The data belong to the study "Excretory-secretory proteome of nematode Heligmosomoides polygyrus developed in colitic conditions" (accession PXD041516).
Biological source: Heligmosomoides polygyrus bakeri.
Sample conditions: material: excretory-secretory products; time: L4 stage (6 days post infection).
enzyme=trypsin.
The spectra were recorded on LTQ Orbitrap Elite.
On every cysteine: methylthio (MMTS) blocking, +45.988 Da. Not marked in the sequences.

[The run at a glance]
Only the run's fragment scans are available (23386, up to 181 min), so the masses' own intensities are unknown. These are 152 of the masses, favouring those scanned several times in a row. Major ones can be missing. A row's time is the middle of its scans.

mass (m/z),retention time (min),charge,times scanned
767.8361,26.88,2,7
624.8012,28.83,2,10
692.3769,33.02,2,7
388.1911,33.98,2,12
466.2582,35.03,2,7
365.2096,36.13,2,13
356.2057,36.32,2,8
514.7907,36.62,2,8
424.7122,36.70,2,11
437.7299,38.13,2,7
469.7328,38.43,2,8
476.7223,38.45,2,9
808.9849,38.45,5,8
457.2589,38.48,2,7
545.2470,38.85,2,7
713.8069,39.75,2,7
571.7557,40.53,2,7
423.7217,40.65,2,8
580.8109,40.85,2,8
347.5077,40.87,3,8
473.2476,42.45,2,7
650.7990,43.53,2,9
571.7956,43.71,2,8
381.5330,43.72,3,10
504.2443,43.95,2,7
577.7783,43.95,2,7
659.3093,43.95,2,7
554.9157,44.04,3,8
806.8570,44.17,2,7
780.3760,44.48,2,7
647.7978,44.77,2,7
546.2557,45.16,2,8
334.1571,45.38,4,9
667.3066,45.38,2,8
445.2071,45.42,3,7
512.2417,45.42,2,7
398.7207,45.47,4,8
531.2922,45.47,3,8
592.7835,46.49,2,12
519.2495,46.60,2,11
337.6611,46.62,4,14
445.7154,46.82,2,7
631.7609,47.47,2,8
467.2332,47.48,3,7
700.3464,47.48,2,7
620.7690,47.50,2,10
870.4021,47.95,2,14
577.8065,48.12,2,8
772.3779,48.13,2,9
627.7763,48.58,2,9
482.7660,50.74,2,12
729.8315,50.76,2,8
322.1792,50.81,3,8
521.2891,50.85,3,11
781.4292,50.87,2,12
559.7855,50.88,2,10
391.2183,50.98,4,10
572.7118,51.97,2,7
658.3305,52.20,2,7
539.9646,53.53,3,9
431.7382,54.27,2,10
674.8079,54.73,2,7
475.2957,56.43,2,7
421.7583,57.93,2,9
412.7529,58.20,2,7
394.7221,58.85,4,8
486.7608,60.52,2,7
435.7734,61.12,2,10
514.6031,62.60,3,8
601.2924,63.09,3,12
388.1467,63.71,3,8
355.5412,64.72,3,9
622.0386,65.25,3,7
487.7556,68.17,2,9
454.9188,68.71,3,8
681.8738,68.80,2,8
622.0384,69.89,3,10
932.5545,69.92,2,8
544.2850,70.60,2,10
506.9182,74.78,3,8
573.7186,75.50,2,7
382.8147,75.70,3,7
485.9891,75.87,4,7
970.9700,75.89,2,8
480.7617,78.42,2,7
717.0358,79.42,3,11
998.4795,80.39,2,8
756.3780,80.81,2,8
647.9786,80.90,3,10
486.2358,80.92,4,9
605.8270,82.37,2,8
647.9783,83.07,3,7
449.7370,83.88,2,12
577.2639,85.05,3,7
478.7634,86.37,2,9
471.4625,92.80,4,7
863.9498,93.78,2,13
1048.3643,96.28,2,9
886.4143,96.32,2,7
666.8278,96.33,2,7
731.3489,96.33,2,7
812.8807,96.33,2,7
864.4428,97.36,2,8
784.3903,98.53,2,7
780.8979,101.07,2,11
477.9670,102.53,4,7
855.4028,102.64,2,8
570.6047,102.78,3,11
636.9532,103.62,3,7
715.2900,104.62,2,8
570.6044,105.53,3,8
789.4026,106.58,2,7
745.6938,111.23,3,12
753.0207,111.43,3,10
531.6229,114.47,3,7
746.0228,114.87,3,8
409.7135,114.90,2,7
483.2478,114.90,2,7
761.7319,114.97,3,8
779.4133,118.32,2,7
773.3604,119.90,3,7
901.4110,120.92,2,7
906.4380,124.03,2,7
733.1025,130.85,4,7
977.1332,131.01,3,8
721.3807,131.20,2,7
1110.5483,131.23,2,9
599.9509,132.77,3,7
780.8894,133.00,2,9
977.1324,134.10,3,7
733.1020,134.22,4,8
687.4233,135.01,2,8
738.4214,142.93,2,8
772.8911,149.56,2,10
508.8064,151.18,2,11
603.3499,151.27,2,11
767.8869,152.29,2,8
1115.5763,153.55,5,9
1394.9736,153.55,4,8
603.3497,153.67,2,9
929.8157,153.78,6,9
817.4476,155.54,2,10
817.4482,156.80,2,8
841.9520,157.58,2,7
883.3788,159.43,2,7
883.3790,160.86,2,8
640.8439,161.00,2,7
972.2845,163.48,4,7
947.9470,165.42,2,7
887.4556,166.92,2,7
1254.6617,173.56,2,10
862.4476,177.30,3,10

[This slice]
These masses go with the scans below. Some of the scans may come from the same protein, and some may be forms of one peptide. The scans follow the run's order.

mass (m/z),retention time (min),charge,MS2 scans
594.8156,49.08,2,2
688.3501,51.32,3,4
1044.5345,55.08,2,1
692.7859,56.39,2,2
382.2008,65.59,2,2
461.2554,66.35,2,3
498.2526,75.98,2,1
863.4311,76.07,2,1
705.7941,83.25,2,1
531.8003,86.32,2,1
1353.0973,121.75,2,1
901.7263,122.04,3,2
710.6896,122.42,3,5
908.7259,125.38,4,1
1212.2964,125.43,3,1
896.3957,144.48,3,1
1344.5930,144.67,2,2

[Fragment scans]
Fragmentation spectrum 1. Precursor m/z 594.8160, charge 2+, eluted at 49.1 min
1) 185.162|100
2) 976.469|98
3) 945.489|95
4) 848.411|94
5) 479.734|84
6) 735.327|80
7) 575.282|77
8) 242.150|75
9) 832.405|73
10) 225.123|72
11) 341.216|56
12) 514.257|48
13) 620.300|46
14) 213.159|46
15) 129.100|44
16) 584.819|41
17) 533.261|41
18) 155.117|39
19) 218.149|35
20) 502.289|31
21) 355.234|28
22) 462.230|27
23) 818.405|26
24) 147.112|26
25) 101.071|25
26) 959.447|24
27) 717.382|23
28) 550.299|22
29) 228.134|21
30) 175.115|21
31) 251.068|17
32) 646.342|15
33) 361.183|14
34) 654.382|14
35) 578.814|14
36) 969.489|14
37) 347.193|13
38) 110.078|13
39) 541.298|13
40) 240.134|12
Fragment matches: 361.18 (y3); 462.23 (y4); 620.30 (y6); 735.33 (y7); 848.41 (y8); 976.47 (y9); 213.16 (b2); 341.22 (b3); 959.45 (y9-NH3); 479.73 (y9-H2O++); 185.16 (a2); 228.13 (VQ internal); 242.15 (QL internal); 101.07 (imm Q)
Interpretation: IVQLDSATGER
Match probability: 99%
Could also be: none in contention
Source protein: Peptidylglycine monooxygenase (HPBE_LOCUS11161, A0A3P7YI24)

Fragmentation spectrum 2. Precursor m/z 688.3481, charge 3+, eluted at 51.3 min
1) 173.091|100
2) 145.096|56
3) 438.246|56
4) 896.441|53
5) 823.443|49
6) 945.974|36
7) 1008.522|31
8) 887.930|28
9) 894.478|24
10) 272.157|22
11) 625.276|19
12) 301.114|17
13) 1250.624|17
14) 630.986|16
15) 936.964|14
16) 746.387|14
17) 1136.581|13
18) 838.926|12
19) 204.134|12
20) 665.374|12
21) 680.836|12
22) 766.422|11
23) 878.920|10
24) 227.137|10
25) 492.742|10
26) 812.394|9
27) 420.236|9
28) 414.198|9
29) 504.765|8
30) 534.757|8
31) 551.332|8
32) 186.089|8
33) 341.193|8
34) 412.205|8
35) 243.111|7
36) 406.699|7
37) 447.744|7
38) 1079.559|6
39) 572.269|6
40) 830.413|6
Fragment matches: 204.13 (y2); 341.19 (y3); 438.25 (y4); 551.33 (y5); 665.37 (y6); 766.42 (y7); 823.44 (y8); 894.48 (y9); 447.74 (y9++); 1008.52 (y10); 504.77 (y10++); 1079.56 (y11); 1136.58 (y12); 1250.62 (y13); 746.39 (y15++); 838.93 (y17++); 896.44 (y18++); 945.97 (y19++); 630.99 (y19+++); 173.09 (b2); 272.16 (b3); 572.27 (b6); 420.24 (y4-H2O); 680.84 (y14-H2O++); 830.41 (y17-NH3++); 887.93 (y18-NH3++); 936.96 (y19-H2O++); 145.10 (a2); 186.09 (GQ internal); 301.11 (N[Deamidated]GQ internal); 414.20 (N[Deamidated]GQL internal)
Interpretation: TAVN[Deamidated]GQLQNGANAGTNLPHGK
Match probability: 98%
Could also be: none in contention
Source protein: SCP domain-containing protein (HPBE_LOCUS4593, A0A183FE39)

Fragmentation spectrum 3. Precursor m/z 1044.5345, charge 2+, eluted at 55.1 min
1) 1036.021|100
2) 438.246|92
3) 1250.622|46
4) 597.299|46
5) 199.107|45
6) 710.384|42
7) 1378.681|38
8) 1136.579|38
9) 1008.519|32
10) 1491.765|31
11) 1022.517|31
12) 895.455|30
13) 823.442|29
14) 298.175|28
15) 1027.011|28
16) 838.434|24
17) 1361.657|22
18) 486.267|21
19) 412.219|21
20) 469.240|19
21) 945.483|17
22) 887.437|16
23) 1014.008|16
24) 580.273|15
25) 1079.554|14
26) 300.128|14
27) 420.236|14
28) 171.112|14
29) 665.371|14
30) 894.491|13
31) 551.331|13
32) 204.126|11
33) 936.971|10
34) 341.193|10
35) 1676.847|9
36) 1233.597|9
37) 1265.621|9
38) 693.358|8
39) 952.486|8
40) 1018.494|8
Against scan 2, the neutral mass is about 25.03 Da heavier. Shared peaks include scan 2's y4, y5, y6, y8, y10, y11, y12 and y13. Moved by the same mass: scan 2's b6 to 597.30.
Fragment matches: 341.19 (y3); 438.25 (y4); 551.33 (y5); 665.37 (y6); 823.44 (y8); 1008.52 (y10); 1079.55 (y11); 1136.58 (y12); 1250.62 (y13); 1378.68 (y14); 1491.77 (y15); 1676.85 (y17); 945.48 (y19++); 199.11 (b2); 298.18 (b3); 412.22 (b4); 469.24 (b5); 597.30 (b6); 710.38 (b7); 838.43 (b8); 952.49 (b9); 1265.62 (b13); 420.24 (y4-H2O); 1233.60 (y13-NH3); 1361.66 (y14-NH3); 887.44 (y18-NH3++); 936.97 (y19-NH3++); 580.27 (b6-NH3); 693.36 (b7-NH3); 171.11 (a2); 1036.02 (precursor-NH3++); 300.13 (NGQ internal)
Interpretation: [Delta:H(2)C(2)]-TAVNGQLQNGANAGTNLPHGK
Match probability: 80%
Could also be: none in contention
Source protein: SCP domain-containing protein (HPBE_LOCUS4593, A0A183FE39), if the peptide is right

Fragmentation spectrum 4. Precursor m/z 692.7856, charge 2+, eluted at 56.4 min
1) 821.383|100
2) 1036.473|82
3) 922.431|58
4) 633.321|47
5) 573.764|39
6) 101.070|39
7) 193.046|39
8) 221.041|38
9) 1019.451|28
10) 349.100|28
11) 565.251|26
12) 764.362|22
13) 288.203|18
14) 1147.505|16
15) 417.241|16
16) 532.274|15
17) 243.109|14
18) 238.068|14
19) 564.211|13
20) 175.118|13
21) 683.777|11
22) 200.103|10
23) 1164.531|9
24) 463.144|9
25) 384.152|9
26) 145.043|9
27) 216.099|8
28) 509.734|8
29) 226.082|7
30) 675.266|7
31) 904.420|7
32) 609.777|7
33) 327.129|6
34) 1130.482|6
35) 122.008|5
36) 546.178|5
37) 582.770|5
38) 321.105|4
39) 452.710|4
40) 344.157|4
Fragment matches: 175.12 (y1); 288.20 (y2); 532.27 (y4); 633.32 (y5); 764.36 (y6); 821.38 (y7); 922.43 (y8); 1036.47 (y9); 1164.53 (y10); 582.77 (y10++); 221.04 (b2); 349.10 (b3); 463.14 (b4); 904.42 (y8-H2O); 452.71 (y8-H2O++); 1019.45 (y9-NH3); 509.73 (y9-H2O++); 1147.51 (y10-NH3); 573.76 (y10-H2O++); 609.78 (y11-NH3++); 546.18 (b5-H2O); 122.01 (a1); 193.05 (a2); 321.11 (a3); 683.78 (precursor-H2O++); 200.10 (AQ internal); 216.10 (NT internal); 243.11 (QN internal); 344.16 (QNT internal); 101.07 (imm Q)
Interpretation: CAQNTGMTDELR
Match probability: 99%
Could also be: none in contention
Source protein: SCP domain-containing protein (HPBE_LOCUS4593, A0A183FE39)

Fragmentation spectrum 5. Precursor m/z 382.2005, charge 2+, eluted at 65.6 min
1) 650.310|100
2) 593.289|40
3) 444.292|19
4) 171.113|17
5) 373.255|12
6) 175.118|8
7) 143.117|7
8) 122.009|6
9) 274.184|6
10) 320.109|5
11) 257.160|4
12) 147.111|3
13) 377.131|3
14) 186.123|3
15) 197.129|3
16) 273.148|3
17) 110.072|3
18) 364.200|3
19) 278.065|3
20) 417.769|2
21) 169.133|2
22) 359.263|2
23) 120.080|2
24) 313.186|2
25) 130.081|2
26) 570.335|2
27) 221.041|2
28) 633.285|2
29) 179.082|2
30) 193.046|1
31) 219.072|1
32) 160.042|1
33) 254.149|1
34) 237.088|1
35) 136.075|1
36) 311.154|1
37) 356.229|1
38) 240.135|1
Fragment matches: 175.12 (y1); 274.18 (y2); 373.26 (y3); 444.29 (y4); 593.29 (y5); 650.31 (y6); 171.11 (b2); 320.11 (b3); 257.16 (y2-NH3); 356.23 (y3-NH3); 633.29 (y6-NH3); 143.12 (a2); 193.05 (CA-CO internal); 221.04 (CA internal); 377.13 (GCAV internal)
Interpretation: LGCAVVR
Match probability: 99%
Could also be: none in contention
Source protein: SCP domain-containing protein (HPBE_LOCUS4593, A0A183FE39)

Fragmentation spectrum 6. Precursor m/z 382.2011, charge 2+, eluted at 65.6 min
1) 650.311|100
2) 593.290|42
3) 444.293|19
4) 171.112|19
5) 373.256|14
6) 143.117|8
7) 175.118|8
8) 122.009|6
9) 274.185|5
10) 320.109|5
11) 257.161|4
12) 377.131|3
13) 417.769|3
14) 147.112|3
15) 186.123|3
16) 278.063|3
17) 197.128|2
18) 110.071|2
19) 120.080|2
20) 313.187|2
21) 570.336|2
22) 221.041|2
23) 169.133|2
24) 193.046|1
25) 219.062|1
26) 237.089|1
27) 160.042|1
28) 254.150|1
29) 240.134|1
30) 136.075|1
Same precursor as scan 5 and at about the same time. Shared peaks include that scan's b2, b3, y1, y2, y3, y4, y5 and y6.
Fragment matches: 175.12 (y1); 274.19 (y2); 373.26 (y3); 444.29 (y4); 593.29 (y5); 650.31 (y6); 171.11 (b2); 320.11 (b3); 257.16 (y2-NH3); 143.12 (a2); 193.05 (CA-CO internal); 221.04 (CA internal); 278.06 (GCA internal); 377.13 (GCAV internal)
Interpretation: LGCAVVR
Match probability: 99%
Could also be: none in contention
Source protein: SCP domain-containing protein (HPBE_LOCUS4593, A0A183FE39)

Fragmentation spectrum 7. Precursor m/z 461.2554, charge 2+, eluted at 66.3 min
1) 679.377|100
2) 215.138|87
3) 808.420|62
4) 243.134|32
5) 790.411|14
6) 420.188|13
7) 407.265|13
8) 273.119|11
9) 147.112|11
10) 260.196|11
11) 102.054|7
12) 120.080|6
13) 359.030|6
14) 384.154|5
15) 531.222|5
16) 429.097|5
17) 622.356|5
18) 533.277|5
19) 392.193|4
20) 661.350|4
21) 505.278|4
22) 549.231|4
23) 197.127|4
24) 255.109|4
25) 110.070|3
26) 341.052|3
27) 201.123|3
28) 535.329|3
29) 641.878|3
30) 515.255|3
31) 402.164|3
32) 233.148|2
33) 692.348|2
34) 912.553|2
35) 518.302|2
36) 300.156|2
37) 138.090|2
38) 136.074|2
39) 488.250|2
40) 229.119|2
Fragment matches: 147.11 (y1); 260.20 (y2); 407.27 (y3); 535.33 (y4); 622.36 (y5); 679.38 (y6); 808.42 (y7); 243.13 (b2); 300.16 (b3); 518.30 (y4-NH3); 790.41 (y7-H2O); 215.14 (a2); 255.11 (GSQ-H2O internal); 273.12 (GSQ internal); 402.16 (EGSQ internal); 420.19 (GSQF internal); 102.05 (imm E); 120.08 (imm F)
Interpretation: LEGSQFLK
Match probability: 99%
Could also be: none in contention
Source protein: SCP domain-containing protein (HPBE_LOCUS8613, A0A3P7XQN6)

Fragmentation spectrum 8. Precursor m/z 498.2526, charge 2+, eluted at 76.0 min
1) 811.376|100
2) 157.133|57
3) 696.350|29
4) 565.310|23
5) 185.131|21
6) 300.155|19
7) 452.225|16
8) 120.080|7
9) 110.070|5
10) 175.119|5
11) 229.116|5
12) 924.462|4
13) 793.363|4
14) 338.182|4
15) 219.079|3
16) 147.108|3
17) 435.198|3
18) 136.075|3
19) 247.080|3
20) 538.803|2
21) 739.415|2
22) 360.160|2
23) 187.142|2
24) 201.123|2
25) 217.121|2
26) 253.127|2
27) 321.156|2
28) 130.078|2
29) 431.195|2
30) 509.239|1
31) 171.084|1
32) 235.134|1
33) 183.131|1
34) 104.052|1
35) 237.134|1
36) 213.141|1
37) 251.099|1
Fragment matches: 175.12 (y1); 338.18 (y2); 452.23 (y3); 565.31 (y4); 696.35 (y5); 811.38 (y6); 924.46 (y7); 300.16 (b3); 431.20 (b4); 321.16 (y2-NH3); 435.20 (y3-NH3); 793.36 (y6-H2O); 157.13 (a2); 201.12 (LD-CO internal); 229.12 (LD internal); 360.16 (LDM internal); 104.05 (imm M); 136.08 (imm Y)
Interpretation: ALDMINYR
Match probability: 99%
Could also be: none in contention
Source protein: Venom allergen/ancylostoma secreted protein-like 14 (G4XWY2)

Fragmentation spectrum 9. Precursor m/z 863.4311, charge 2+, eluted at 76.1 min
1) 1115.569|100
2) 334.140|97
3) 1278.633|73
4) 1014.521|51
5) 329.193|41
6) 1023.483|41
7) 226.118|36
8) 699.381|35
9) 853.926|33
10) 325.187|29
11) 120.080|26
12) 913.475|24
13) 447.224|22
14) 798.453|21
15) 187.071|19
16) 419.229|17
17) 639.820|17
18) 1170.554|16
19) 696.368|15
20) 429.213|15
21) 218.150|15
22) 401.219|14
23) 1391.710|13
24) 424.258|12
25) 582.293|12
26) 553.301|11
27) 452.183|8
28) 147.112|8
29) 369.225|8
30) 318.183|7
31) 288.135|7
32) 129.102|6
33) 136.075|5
Fragment matches: 147.11 (y1); 218.15 (y2); 699.38 (y7); 798.45 (y8); 913.48 (y9); 1014.52 (y10); 1115.57 (y11); 1278.63 (y12); 639.82 (y12++); 1391.71 (y13); 696.37 (y13++); 187.07 (b2); 334.14 (b3); 447.22 (b4); 129.10 (y1-H2O); 429.21 (b4-H2O); 419.23 (a4); 853.93 (precursor-H2O++); 318.18 (GFL internal); 120.08 (imm F); 136.08 (imm Y)
Interpretation: EGFLYTTDVGSHTVAK picked at isotope +1
Match probability: 99%
Could also be: none in contention
Source protein: Peptidylglycine monooxygenase (HPBE_LOCUS11161, A0A3P7YI24)

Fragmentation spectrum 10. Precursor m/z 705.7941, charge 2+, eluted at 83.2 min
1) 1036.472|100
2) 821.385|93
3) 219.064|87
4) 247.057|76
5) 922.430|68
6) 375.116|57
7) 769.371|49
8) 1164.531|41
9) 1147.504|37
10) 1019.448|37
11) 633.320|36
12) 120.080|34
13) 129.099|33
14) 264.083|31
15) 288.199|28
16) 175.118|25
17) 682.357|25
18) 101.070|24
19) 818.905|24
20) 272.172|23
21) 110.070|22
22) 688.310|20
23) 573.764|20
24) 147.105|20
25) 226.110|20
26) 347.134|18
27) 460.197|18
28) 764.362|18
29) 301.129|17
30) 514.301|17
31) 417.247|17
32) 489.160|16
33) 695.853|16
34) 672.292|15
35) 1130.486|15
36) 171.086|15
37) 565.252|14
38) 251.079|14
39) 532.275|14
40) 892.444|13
Relative to scan 4, this peptide measures about 26.02 Da heavier. Recurring here: scan 4's y1, y4, y5, y6, y7, y8, y9 and y10. Shifted by that mass: scan 4's b2 to 247.06, b3 to 375.12, b4 to 489.16.
Fragment matches: 175.12 (y1); 417.25 (y3); 532.28 (y4); 633.32 (y5); 764.36 (y6); 821.39 (y7); 922.43 (y8); 1036.47 (y9); 1164.53 (y10); 247.06 (b2); 375.12 (b3); 489.16 (b4); 1019.45 (y9-NH3); 1147.50 (y10-NH3); 573.76 (y10-H2O++); 219.06 (a2); 101.07 (imm Q)
Interpretation: [Delta:H(2)C(2)]-CAQNTGMTDELR
Match probability: 90%
Could also be: none in contention
Source protein: SCP domain-containing protein (HPBE_LOCUS4593, A0A183FE39)

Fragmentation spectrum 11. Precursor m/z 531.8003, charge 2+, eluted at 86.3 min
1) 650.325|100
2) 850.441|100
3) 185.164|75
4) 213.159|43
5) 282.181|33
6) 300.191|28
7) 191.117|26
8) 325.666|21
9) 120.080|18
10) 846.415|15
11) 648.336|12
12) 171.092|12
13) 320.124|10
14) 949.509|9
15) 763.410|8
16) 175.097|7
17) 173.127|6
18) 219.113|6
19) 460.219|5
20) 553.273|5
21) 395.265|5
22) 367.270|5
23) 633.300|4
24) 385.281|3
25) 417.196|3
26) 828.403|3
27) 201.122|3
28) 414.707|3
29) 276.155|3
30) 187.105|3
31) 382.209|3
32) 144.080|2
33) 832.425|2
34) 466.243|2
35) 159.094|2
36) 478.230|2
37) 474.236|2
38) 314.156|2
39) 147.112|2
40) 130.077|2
Fragment matches: 466.24 (y4); 553.27 (y5); 650.33 (y6); 325.67 (y6++); 763.41 (y7); 382.21 (y7++); 850.44 (y8); 949.51 (y9); 213.16 (b2); 300.19 (b3); 633.30 (y6-NH3); 832.43 (y8-H2O); 282.18 (b3-H2O); 395.27 (b4-H2O); 185.16 (a2); 173.13 (SL-CO internal); 201.12 (SL internal); 120.08 (imm F)
Interpretation: IVSLPSSFGR
Match probability: 99%
Could also be: none in contention
Source protein: SCP domain-containing protein (HPBE_LOCUS8613, A0A3P7XQN6)

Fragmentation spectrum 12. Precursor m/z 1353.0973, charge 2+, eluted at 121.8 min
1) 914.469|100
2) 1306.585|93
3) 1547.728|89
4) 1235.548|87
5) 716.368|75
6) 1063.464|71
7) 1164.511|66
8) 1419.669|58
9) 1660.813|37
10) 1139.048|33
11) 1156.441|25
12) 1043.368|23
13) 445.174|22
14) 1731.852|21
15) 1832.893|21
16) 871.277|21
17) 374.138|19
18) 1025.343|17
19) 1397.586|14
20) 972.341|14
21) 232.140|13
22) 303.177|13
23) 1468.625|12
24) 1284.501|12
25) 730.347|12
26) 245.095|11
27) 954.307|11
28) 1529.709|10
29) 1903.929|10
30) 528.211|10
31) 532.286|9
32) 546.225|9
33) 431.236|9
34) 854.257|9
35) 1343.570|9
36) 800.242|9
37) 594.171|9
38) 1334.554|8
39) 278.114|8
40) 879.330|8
Fragment matches: 232.14 (y2); 303.18 (y3); 431.24 (y4); 532.29 (y5); 716.37 (y7); 914.47 (y9); 1063.46 (y10); 1164.51 (y11); 1235.55 (y12); 1306.59 (y13); 1419.67 (y14); 1547.73 (y15); 1660.81 (y16); 1731.85 (y17); 1832.89 (y18); 1903.93 (y19); 278.11 (b2); 800.24 (b6); 871.28 (b7); 1043.37 (b9); 1156.44 (b10); 1284.50 (b11); 1397.59 (b12); 1468.63 (b13); 1529.71 (y15-H2O); 854.26 (b7-NH3); 954.31 (b8-H2O); 1025.34 (b9-H2O); 1343.57 (precursor-NH3++); 245.10 (PM[Oxidation] internal); 374.14 (PM[Oxidation]E internal); 445.17 (PM[Oxidation]EA internal); 546.23 (PM[Oxidation]EAT internal)
Interpretation: YNCPM[Oxidation]EATAIQLAATCPTPSTQAGR picked at isotope +2
Match probability: 80%
Could also be: YNCP[Oxidation]MEATAIQLAATCPTPSTQAGR picked at isotope +2 (15%)
Source protein: SCP domain-containing protein (HPBE_LOCUS4593, A0A183FE39)

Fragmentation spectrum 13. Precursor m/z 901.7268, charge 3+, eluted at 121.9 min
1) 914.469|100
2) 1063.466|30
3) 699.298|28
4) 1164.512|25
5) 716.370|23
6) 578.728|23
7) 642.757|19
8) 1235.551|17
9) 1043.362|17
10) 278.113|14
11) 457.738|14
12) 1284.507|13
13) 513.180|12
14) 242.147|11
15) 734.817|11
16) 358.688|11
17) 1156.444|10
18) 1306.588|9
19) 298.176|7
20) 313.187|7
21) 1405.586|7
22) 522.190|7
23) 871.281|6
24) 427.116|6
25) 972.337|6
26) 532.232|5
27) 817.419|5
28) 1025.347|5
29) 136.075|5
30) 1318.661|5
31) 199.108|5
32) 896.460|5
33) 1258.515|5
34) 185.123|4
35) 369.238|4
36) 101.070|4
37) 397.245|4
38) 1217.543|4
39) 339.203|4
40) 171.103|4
Fragment matches: 716.37 (y7); 358.69 (y7++); 817.42 (y8); 914.47 (y9); 457.74 (y9++); 1063.47 (y10); 532.23 (y10++); 1164.51 (y11); 1235.55 (y12); 1306.59 (y13); 278.11 (b2); 427.12 (b3); 871.28 (b7); 1043.36 (b9); 1156.44 (b10); 1284.51 (b11); 896.46 (y9-H2O); 1217.54 (y12-H2O); 1025.35 (b9-H2O); 199.11 (PT internal); 313.19 (AIQ internal); 101.07 (imm Q); 136.08 (imm Y)
Interpretation: YNCPM[Oxidation]EATAIQLAATCPTPSTQAGR
Match probability: 99%
Could also be: none in contention
Source protein: SCP domain-containing protein (HPBE_LOCUS4593, A0A183FE39)

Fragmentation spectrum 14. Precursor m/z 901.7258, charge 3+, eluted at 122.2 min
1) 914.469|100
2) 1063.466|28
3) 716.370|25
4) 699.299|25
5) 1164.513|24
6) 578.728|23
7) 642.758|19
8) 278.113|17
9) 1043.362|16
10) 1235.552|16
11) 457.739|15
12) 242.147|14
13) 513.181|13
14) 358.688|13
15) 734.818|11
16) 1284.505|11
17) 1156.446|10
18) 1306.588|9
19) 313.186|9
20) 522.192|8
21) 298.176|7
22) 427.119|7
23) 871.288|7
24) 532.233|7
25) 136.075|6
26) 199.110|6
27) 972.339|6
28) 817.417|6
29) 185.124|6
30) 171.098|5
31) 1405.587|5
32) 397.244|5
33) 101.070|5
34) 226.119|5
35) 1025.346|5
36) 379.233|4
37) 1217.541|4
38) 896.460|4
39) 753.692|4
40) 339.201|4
Same precursor as scan 13 and at about the same time. The peaks in common include that scan's y8, y9, y9++, y10, y10++, y11, y12 and y13.
Fragment matches: 716.37 (y7); 358.69 (y7++); 817.42 (y8); 914.47 (y9); 457.74 (y9++); 1063.47 (y10); 532.23 (y10++); 1164.51 (y11); 1235.55 (y12); 1306.59 (y13); 278.11 (b2); 1043.36 (b9); 1156.45 (b10); 1284.51 (b11); 896.46 (y9-H2O); 1217.54 (y12-H2O); 1025.35 (b9-H2O); 199.11 (PT internal); 313.19 (AIQ internal); 101.07 (imm Q); 136.08 (imm Y)
Interpretation: YNCPM[Oxidation]EATAIQLAATCPTPSTQAGR
Match probability: 99%
Could also be: none in contention
Source protein: SCP domain-containing protein (HPBE_LOCUS4593, A0A183FE39)

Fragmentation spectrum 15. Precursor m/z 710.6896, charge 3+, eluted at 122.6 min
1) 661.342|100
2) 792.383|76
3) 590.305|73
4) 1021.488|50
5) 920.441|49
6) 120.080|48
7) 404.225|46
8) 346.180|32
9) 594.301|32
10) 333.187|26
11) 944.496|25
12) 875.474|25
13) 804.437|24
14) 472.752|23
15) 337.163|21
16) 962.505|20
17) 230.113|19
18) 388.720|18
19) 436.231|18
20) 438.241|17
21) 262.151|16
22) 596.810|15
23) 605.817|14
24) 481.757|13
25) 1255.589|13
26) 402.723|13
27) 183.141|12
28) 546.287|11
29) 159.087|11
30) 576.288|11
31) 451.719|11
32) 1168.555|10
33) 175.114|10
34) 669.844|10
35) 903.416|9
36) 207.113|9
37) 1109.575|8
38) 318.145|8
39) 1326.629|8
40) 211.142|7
Fragment matches: 262.15 (y2); 333.19 (y3); 404.23 (y4); 590.31 (y5); 661.34 (y6); 792.38 (y7); 920.44 (y8); 1021.49 (y9); 1168.56 (y10); 1255.59 (y11); 1326.63 (y12); 337.16 (b3); 436.23 (b4); 594.30 (b6); 346.18 (b7++); 804.44 (b8); 402.72 (b8++); 875.47 (b9); 438.24 (b9++); 962.51 (b10); 481.76 (b10++); 1109.58 (b11); 605.82 (b12++); 669.84 (b13++); 903.42 (y8-NH3); 451.72 (y8-H2O++); 576.29 (b6-H2O); 944.50 (b10-H2O); 472.75 (b10-H2O++); 546.29 (b11-H2O++); 596.81 (b12-H2O++); 230.11 (TQ internal); 120.08 (imm F)
Interpretation: AQHVGTPIASFTQMAWAASR
Match probability: 99%
Could also be: none in contention
Source protein: SCP domain-containing protein (HPBE_LOCUS4593, A0A183FE39)

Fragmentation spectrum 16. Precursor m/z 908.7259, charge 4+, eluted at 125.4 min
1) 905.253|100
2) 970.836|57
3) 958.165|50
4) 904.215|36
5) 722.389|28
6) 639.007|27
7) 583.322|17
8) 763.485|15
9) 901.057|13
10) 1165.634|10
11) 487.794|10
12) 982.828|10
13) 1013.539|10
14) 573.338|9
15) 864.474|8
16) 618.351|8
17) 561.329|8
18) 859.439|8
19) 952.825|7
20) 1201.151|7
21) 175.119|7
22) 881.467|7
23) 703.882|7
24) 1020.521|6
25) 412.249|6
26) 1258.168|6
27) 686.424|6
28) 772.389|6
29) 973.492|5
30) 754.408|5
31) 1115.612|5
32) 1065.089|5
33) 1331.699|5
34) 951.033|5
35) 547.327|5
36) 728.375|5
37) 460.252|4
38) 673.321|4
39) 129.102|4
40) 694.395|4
Fragment matches: 175.12 (y1); 460.25 (y4); 573.34 (y5); 686.42 (y6); 412.25 (y7++); 1165.63 (y11); 583.32 (y11++); 639.01 (y18+++); 881.47 (y25+++); 970.84 (y28+++); 722.39 (b6); 859.44 (b16++); 982.83 (b28+++); 1020.52 (b29+++); 973.49 (b9-NH3); 694.40 (a6); 904.22 (precursor-H2O++++)
Interpretation: KFEFGLPGNGPAQFNLPHDVVTTPTSGHLLVADR
Match probability: 90%
Could also be: none in contention
Source protein: Peptidylglycine monooxygenase (HPBE_LOCUS11161, A0A3P7YI24)

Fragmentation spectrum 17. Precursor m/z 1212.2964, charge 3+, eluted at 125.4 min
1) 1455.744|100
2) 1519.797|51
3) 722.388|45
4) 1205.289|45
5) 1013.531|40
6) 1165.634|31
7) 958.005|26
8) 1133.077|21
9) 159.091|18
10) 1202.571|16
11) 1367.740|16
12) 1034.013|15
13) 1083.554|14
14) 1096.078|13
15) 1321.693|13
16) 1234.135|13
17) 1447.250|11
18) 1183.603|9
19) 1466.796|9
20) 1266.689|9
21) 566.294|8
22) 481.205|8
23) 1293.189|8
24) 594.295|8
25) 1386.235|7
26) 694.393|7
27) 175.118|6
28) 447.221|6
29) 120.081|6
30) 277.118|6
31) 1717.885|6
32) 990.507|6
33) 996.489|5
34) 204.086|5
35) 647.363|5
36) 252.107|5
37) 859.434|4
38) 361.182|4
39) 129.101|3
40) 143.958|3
Fragment matches: 175.12 (y1); 361.18 (y3); 1165.63 (y11); 1266.69 (y12); 1367.74 (y13); 1466.80 (y14); 958.01 (y18++); 1293.19 (y24++); 1321.69 (y25++); 1455.74 (y28++); 722.39 (b6); 990.51 (b9); 1717.89 (b16); 859.43 (b16++); 1034.01 (b19++); 1083.55 (b20++); 1133.08 (b21++); 1183.60 (b22++); 1234.14 (b23++); 1447.25 (y28-NH3++); 694.39 (a6); 1205.29 (precursor-H2O+++); 277.12 (FE internal); 120.08 (imm F)
Interpretation: KFEFGLPGNGPAQFNLPHDVVTTPTSGHLLVADR picked at isotope +3
Match probability: 90%
Could also be: none in contention
Source protein: Peptidylglycine monooxygenase (HPBE_LOCUS11161, A0A3P7YI24)

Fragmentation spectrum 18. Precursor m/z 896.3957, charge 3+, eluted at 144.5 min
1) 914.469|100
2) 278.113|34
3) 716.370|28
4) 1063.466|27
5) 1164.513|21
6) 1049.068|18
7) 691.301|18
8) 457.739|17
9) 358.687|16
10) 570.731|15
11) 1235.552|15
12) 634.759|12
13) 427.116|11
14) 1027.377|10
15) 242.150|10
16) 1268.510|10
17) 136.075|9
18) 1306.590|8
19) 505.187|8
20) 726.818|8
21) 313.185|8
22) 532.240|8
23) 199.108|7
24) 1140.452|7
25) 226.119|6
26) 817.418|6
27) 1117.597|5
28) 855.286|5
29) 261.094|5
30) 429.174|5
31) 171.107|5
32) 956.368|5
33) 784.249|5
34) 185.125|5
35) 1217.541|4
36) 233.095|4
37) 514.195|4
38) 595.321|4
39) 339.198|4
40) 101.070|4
Against scan 14, the neutral mass is about 15.99 Da lighter. Shared peaks include scan 14's y8, y9, y9++, y10, y10++, y11, y12 and y13. Moved by the same mass: scan 14's b9 to 1027.38, b10 to 1140.45, b11 to 1268.51.
Fragment matches: 716.37 (y7); 358.69 (y7++); 817.42 (y8); 914.47 (y9); 457.74 (y9++); 1063.47 (y10); 532.24 (y10++); 1164.51 (y11); 1235.55 (y12); 1306.59 (y13); 278.11 (b2); 784.25 (b6); 855.29 (b7); 1027.38 (b9); 1140.45 (b10); 1268.51 (b11); 1217.54 (y12-H2O); 199.11 (PT internal); 242.15 (IQ internal); 313.19 (AIQ internal); 101.07 (imm Q); 136.08 (imm Y)
Interpretation: YNCPMEATAIQLAATCPTPSTQAGR
Match probability: 99%
Could also be: none in contention
Source protein: SCP domain-containing protein (HPBE_LOCUS4593, A0A183FE39)

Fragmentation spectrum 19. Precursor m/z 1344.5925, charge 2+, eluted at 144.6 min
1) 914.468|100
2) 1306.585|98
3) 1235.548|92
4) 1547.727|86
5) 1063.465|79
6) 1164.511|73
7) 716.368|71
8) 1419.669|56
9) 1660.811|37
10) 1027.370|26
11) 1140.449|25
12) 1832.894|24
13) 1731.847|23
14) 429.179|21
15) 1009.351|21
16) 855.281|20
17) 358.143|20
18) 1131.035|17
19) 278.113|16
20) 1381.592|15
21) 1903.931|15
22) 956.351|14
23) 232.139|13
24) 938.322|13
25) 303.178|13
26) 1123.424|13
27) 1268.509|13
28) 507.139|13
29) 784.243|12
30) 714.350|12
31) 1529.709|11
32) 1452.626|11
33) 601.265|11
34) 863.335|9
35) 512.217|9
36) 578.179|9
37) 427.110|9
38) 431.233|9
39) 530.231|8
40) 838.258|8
Fragment matches: 232.14 (y2); 303.18 (y3); 431.23 (y4); 716.37 (y7); 914.47 (y9); 1063.47 (y10); 1164.51 (y11); 1235.55 (y12); 1306.59 (y13); 1419.67 (y14); 1547.73 (y15); 1660.81 (y16); 1731.85 (y17); 1832.89 (y18); 1903.93 (y19); 1131.04 (y22++); 278.11 (b2); 427.11 (b3); 784.24 (b6); 855.28 (b7); 1027.37 (b9); 1140.45 (b10); 1268.51 (b11); 1381.59 (b12); 1452.63 (b13); 1529.71 (y15-H2O); 507.14 (b4-NH3); 838.26 (b7-NH3); 938.32 (b8-H2O); 1009.35 (b9-H2O); 1123.42 (b10-NH3); 358.14 (PME internal); 429.18 (PMEA internal); 530.23 (PMEAT internal); 601.27 (PMEATA internal)
Interpretation: YNCPMEATAIQLAATCPTPSTQAGR picked at isotope +1
Match probability: 99%
Could also be: none in contention
Source protein: SCP domain-containing protein (HPBE_LOCUS4593, A0A183FE39)

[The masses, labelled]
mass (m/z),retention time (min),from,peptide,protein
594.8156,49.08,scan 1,IVQLDSATGER,Peptidylglycine monooxygenase (A0A3P7YI24)
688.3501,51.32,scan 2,TAVN[Deamidated]GQLQNGANAGTNLPHGK,SCP domain-containing protein (A0A183FE39)
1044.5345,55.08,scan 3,[Delta:H(2)C(2)]-TAVNGQLQNGANAGTNLPHGK (uncertain),"SCP domain-containing protein (A0A183FE39), if the peptide is right"
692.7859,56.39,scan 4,CAQNTGMTDELR,SCP domain-containing protein (A0A183FE39)
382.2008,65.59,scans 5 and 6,LGCAVVR,SCP domain-containing protein (A0A183FE39)
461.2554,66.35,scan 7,LEGSQFLK,SCP domain-containing protein (A0A3P7XQN6)
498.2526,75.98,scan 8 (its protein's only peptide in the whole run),ALDMINYR,Venom allergen/ancylostoma secreted protein-like 14 (G4XWY2) (rests on one peptide)
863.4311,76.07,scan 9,EGFLYTTDVGSHTVAK picked at isotope +1,Peptidylglycine monooxygenase (A0A3P7YI24)
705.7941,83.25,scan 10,[Delta:H(2)C(2)]-CAQNTGMTDELR,SCP domain-containing protein (A0A183FE39)
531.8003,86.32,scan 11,IVSLPSSFGR,SCP domain-containing protein (A0A3P7XQN6)
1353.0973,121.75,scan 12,YNCPM[Oxidation]EATAIQLAATCPTPSTQAGR picked at isotope +2 (site uncertain),SCP domain-containing protein (A0A183FE39)
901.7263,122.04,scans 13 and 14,YNCPM[Oxidation]EATAIQLAATCPTPSTQAGR,SCP domain-containing protein (A0A183FE39)
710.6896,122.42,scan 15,AQHVGTPIASFTQMAWAASR,SCP domain-containing protein (A0A183FE39)
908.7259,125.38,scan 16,KFEFGLPGNGPAQFNLPHDVVTTPTSGHLLVADR,Peptidylglycine monooxygenase (A0A3P7YI24)
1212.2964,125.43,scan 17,KFEFGLPGNGPAQFNLPHDVVTTPTSGHLLVADR picked at isotope +3,Peptidylglycine monooxygenase (A0A3P7YI24)
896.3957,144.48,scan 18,YNCPMEATAIQLAATCPTPSTQAGR,SCP domain-containing protein (A0A183FE39)
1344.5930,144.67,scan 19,YNCPMEATAIQLAATCPTPSTQAGR picked at isotope +1,SCP domain-containing protein (A0A183FE39)

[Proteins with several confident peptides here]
- Scans 1, 9, 16 and 17: 3 peptides of Peptidylglycine monooxygenase (HPBE_LOCUS11161, A0A3P7YI24). These scans cover residues 421-436 and 487-531 of its 635 residues.
- Scans 2, 4, 5, 6, 10, 12, 13, 14, 15, 18 and 19: 5 peptides of SCP domain-containing protein (HPBE_LOCUS4593, A0A183FE39). These scans cover residues 33-53, 236-247, 285-309, 354-373 and 375-381 of its 449 residues. Scan 3 may belong here too.
- Scans 7 and 11: 2 peptides of SCP domain-containing protein (HPBE_LOCUS8613, A0A3P7XQN6). These scans cover residues 49-56 and 67-76 of its 213 residues.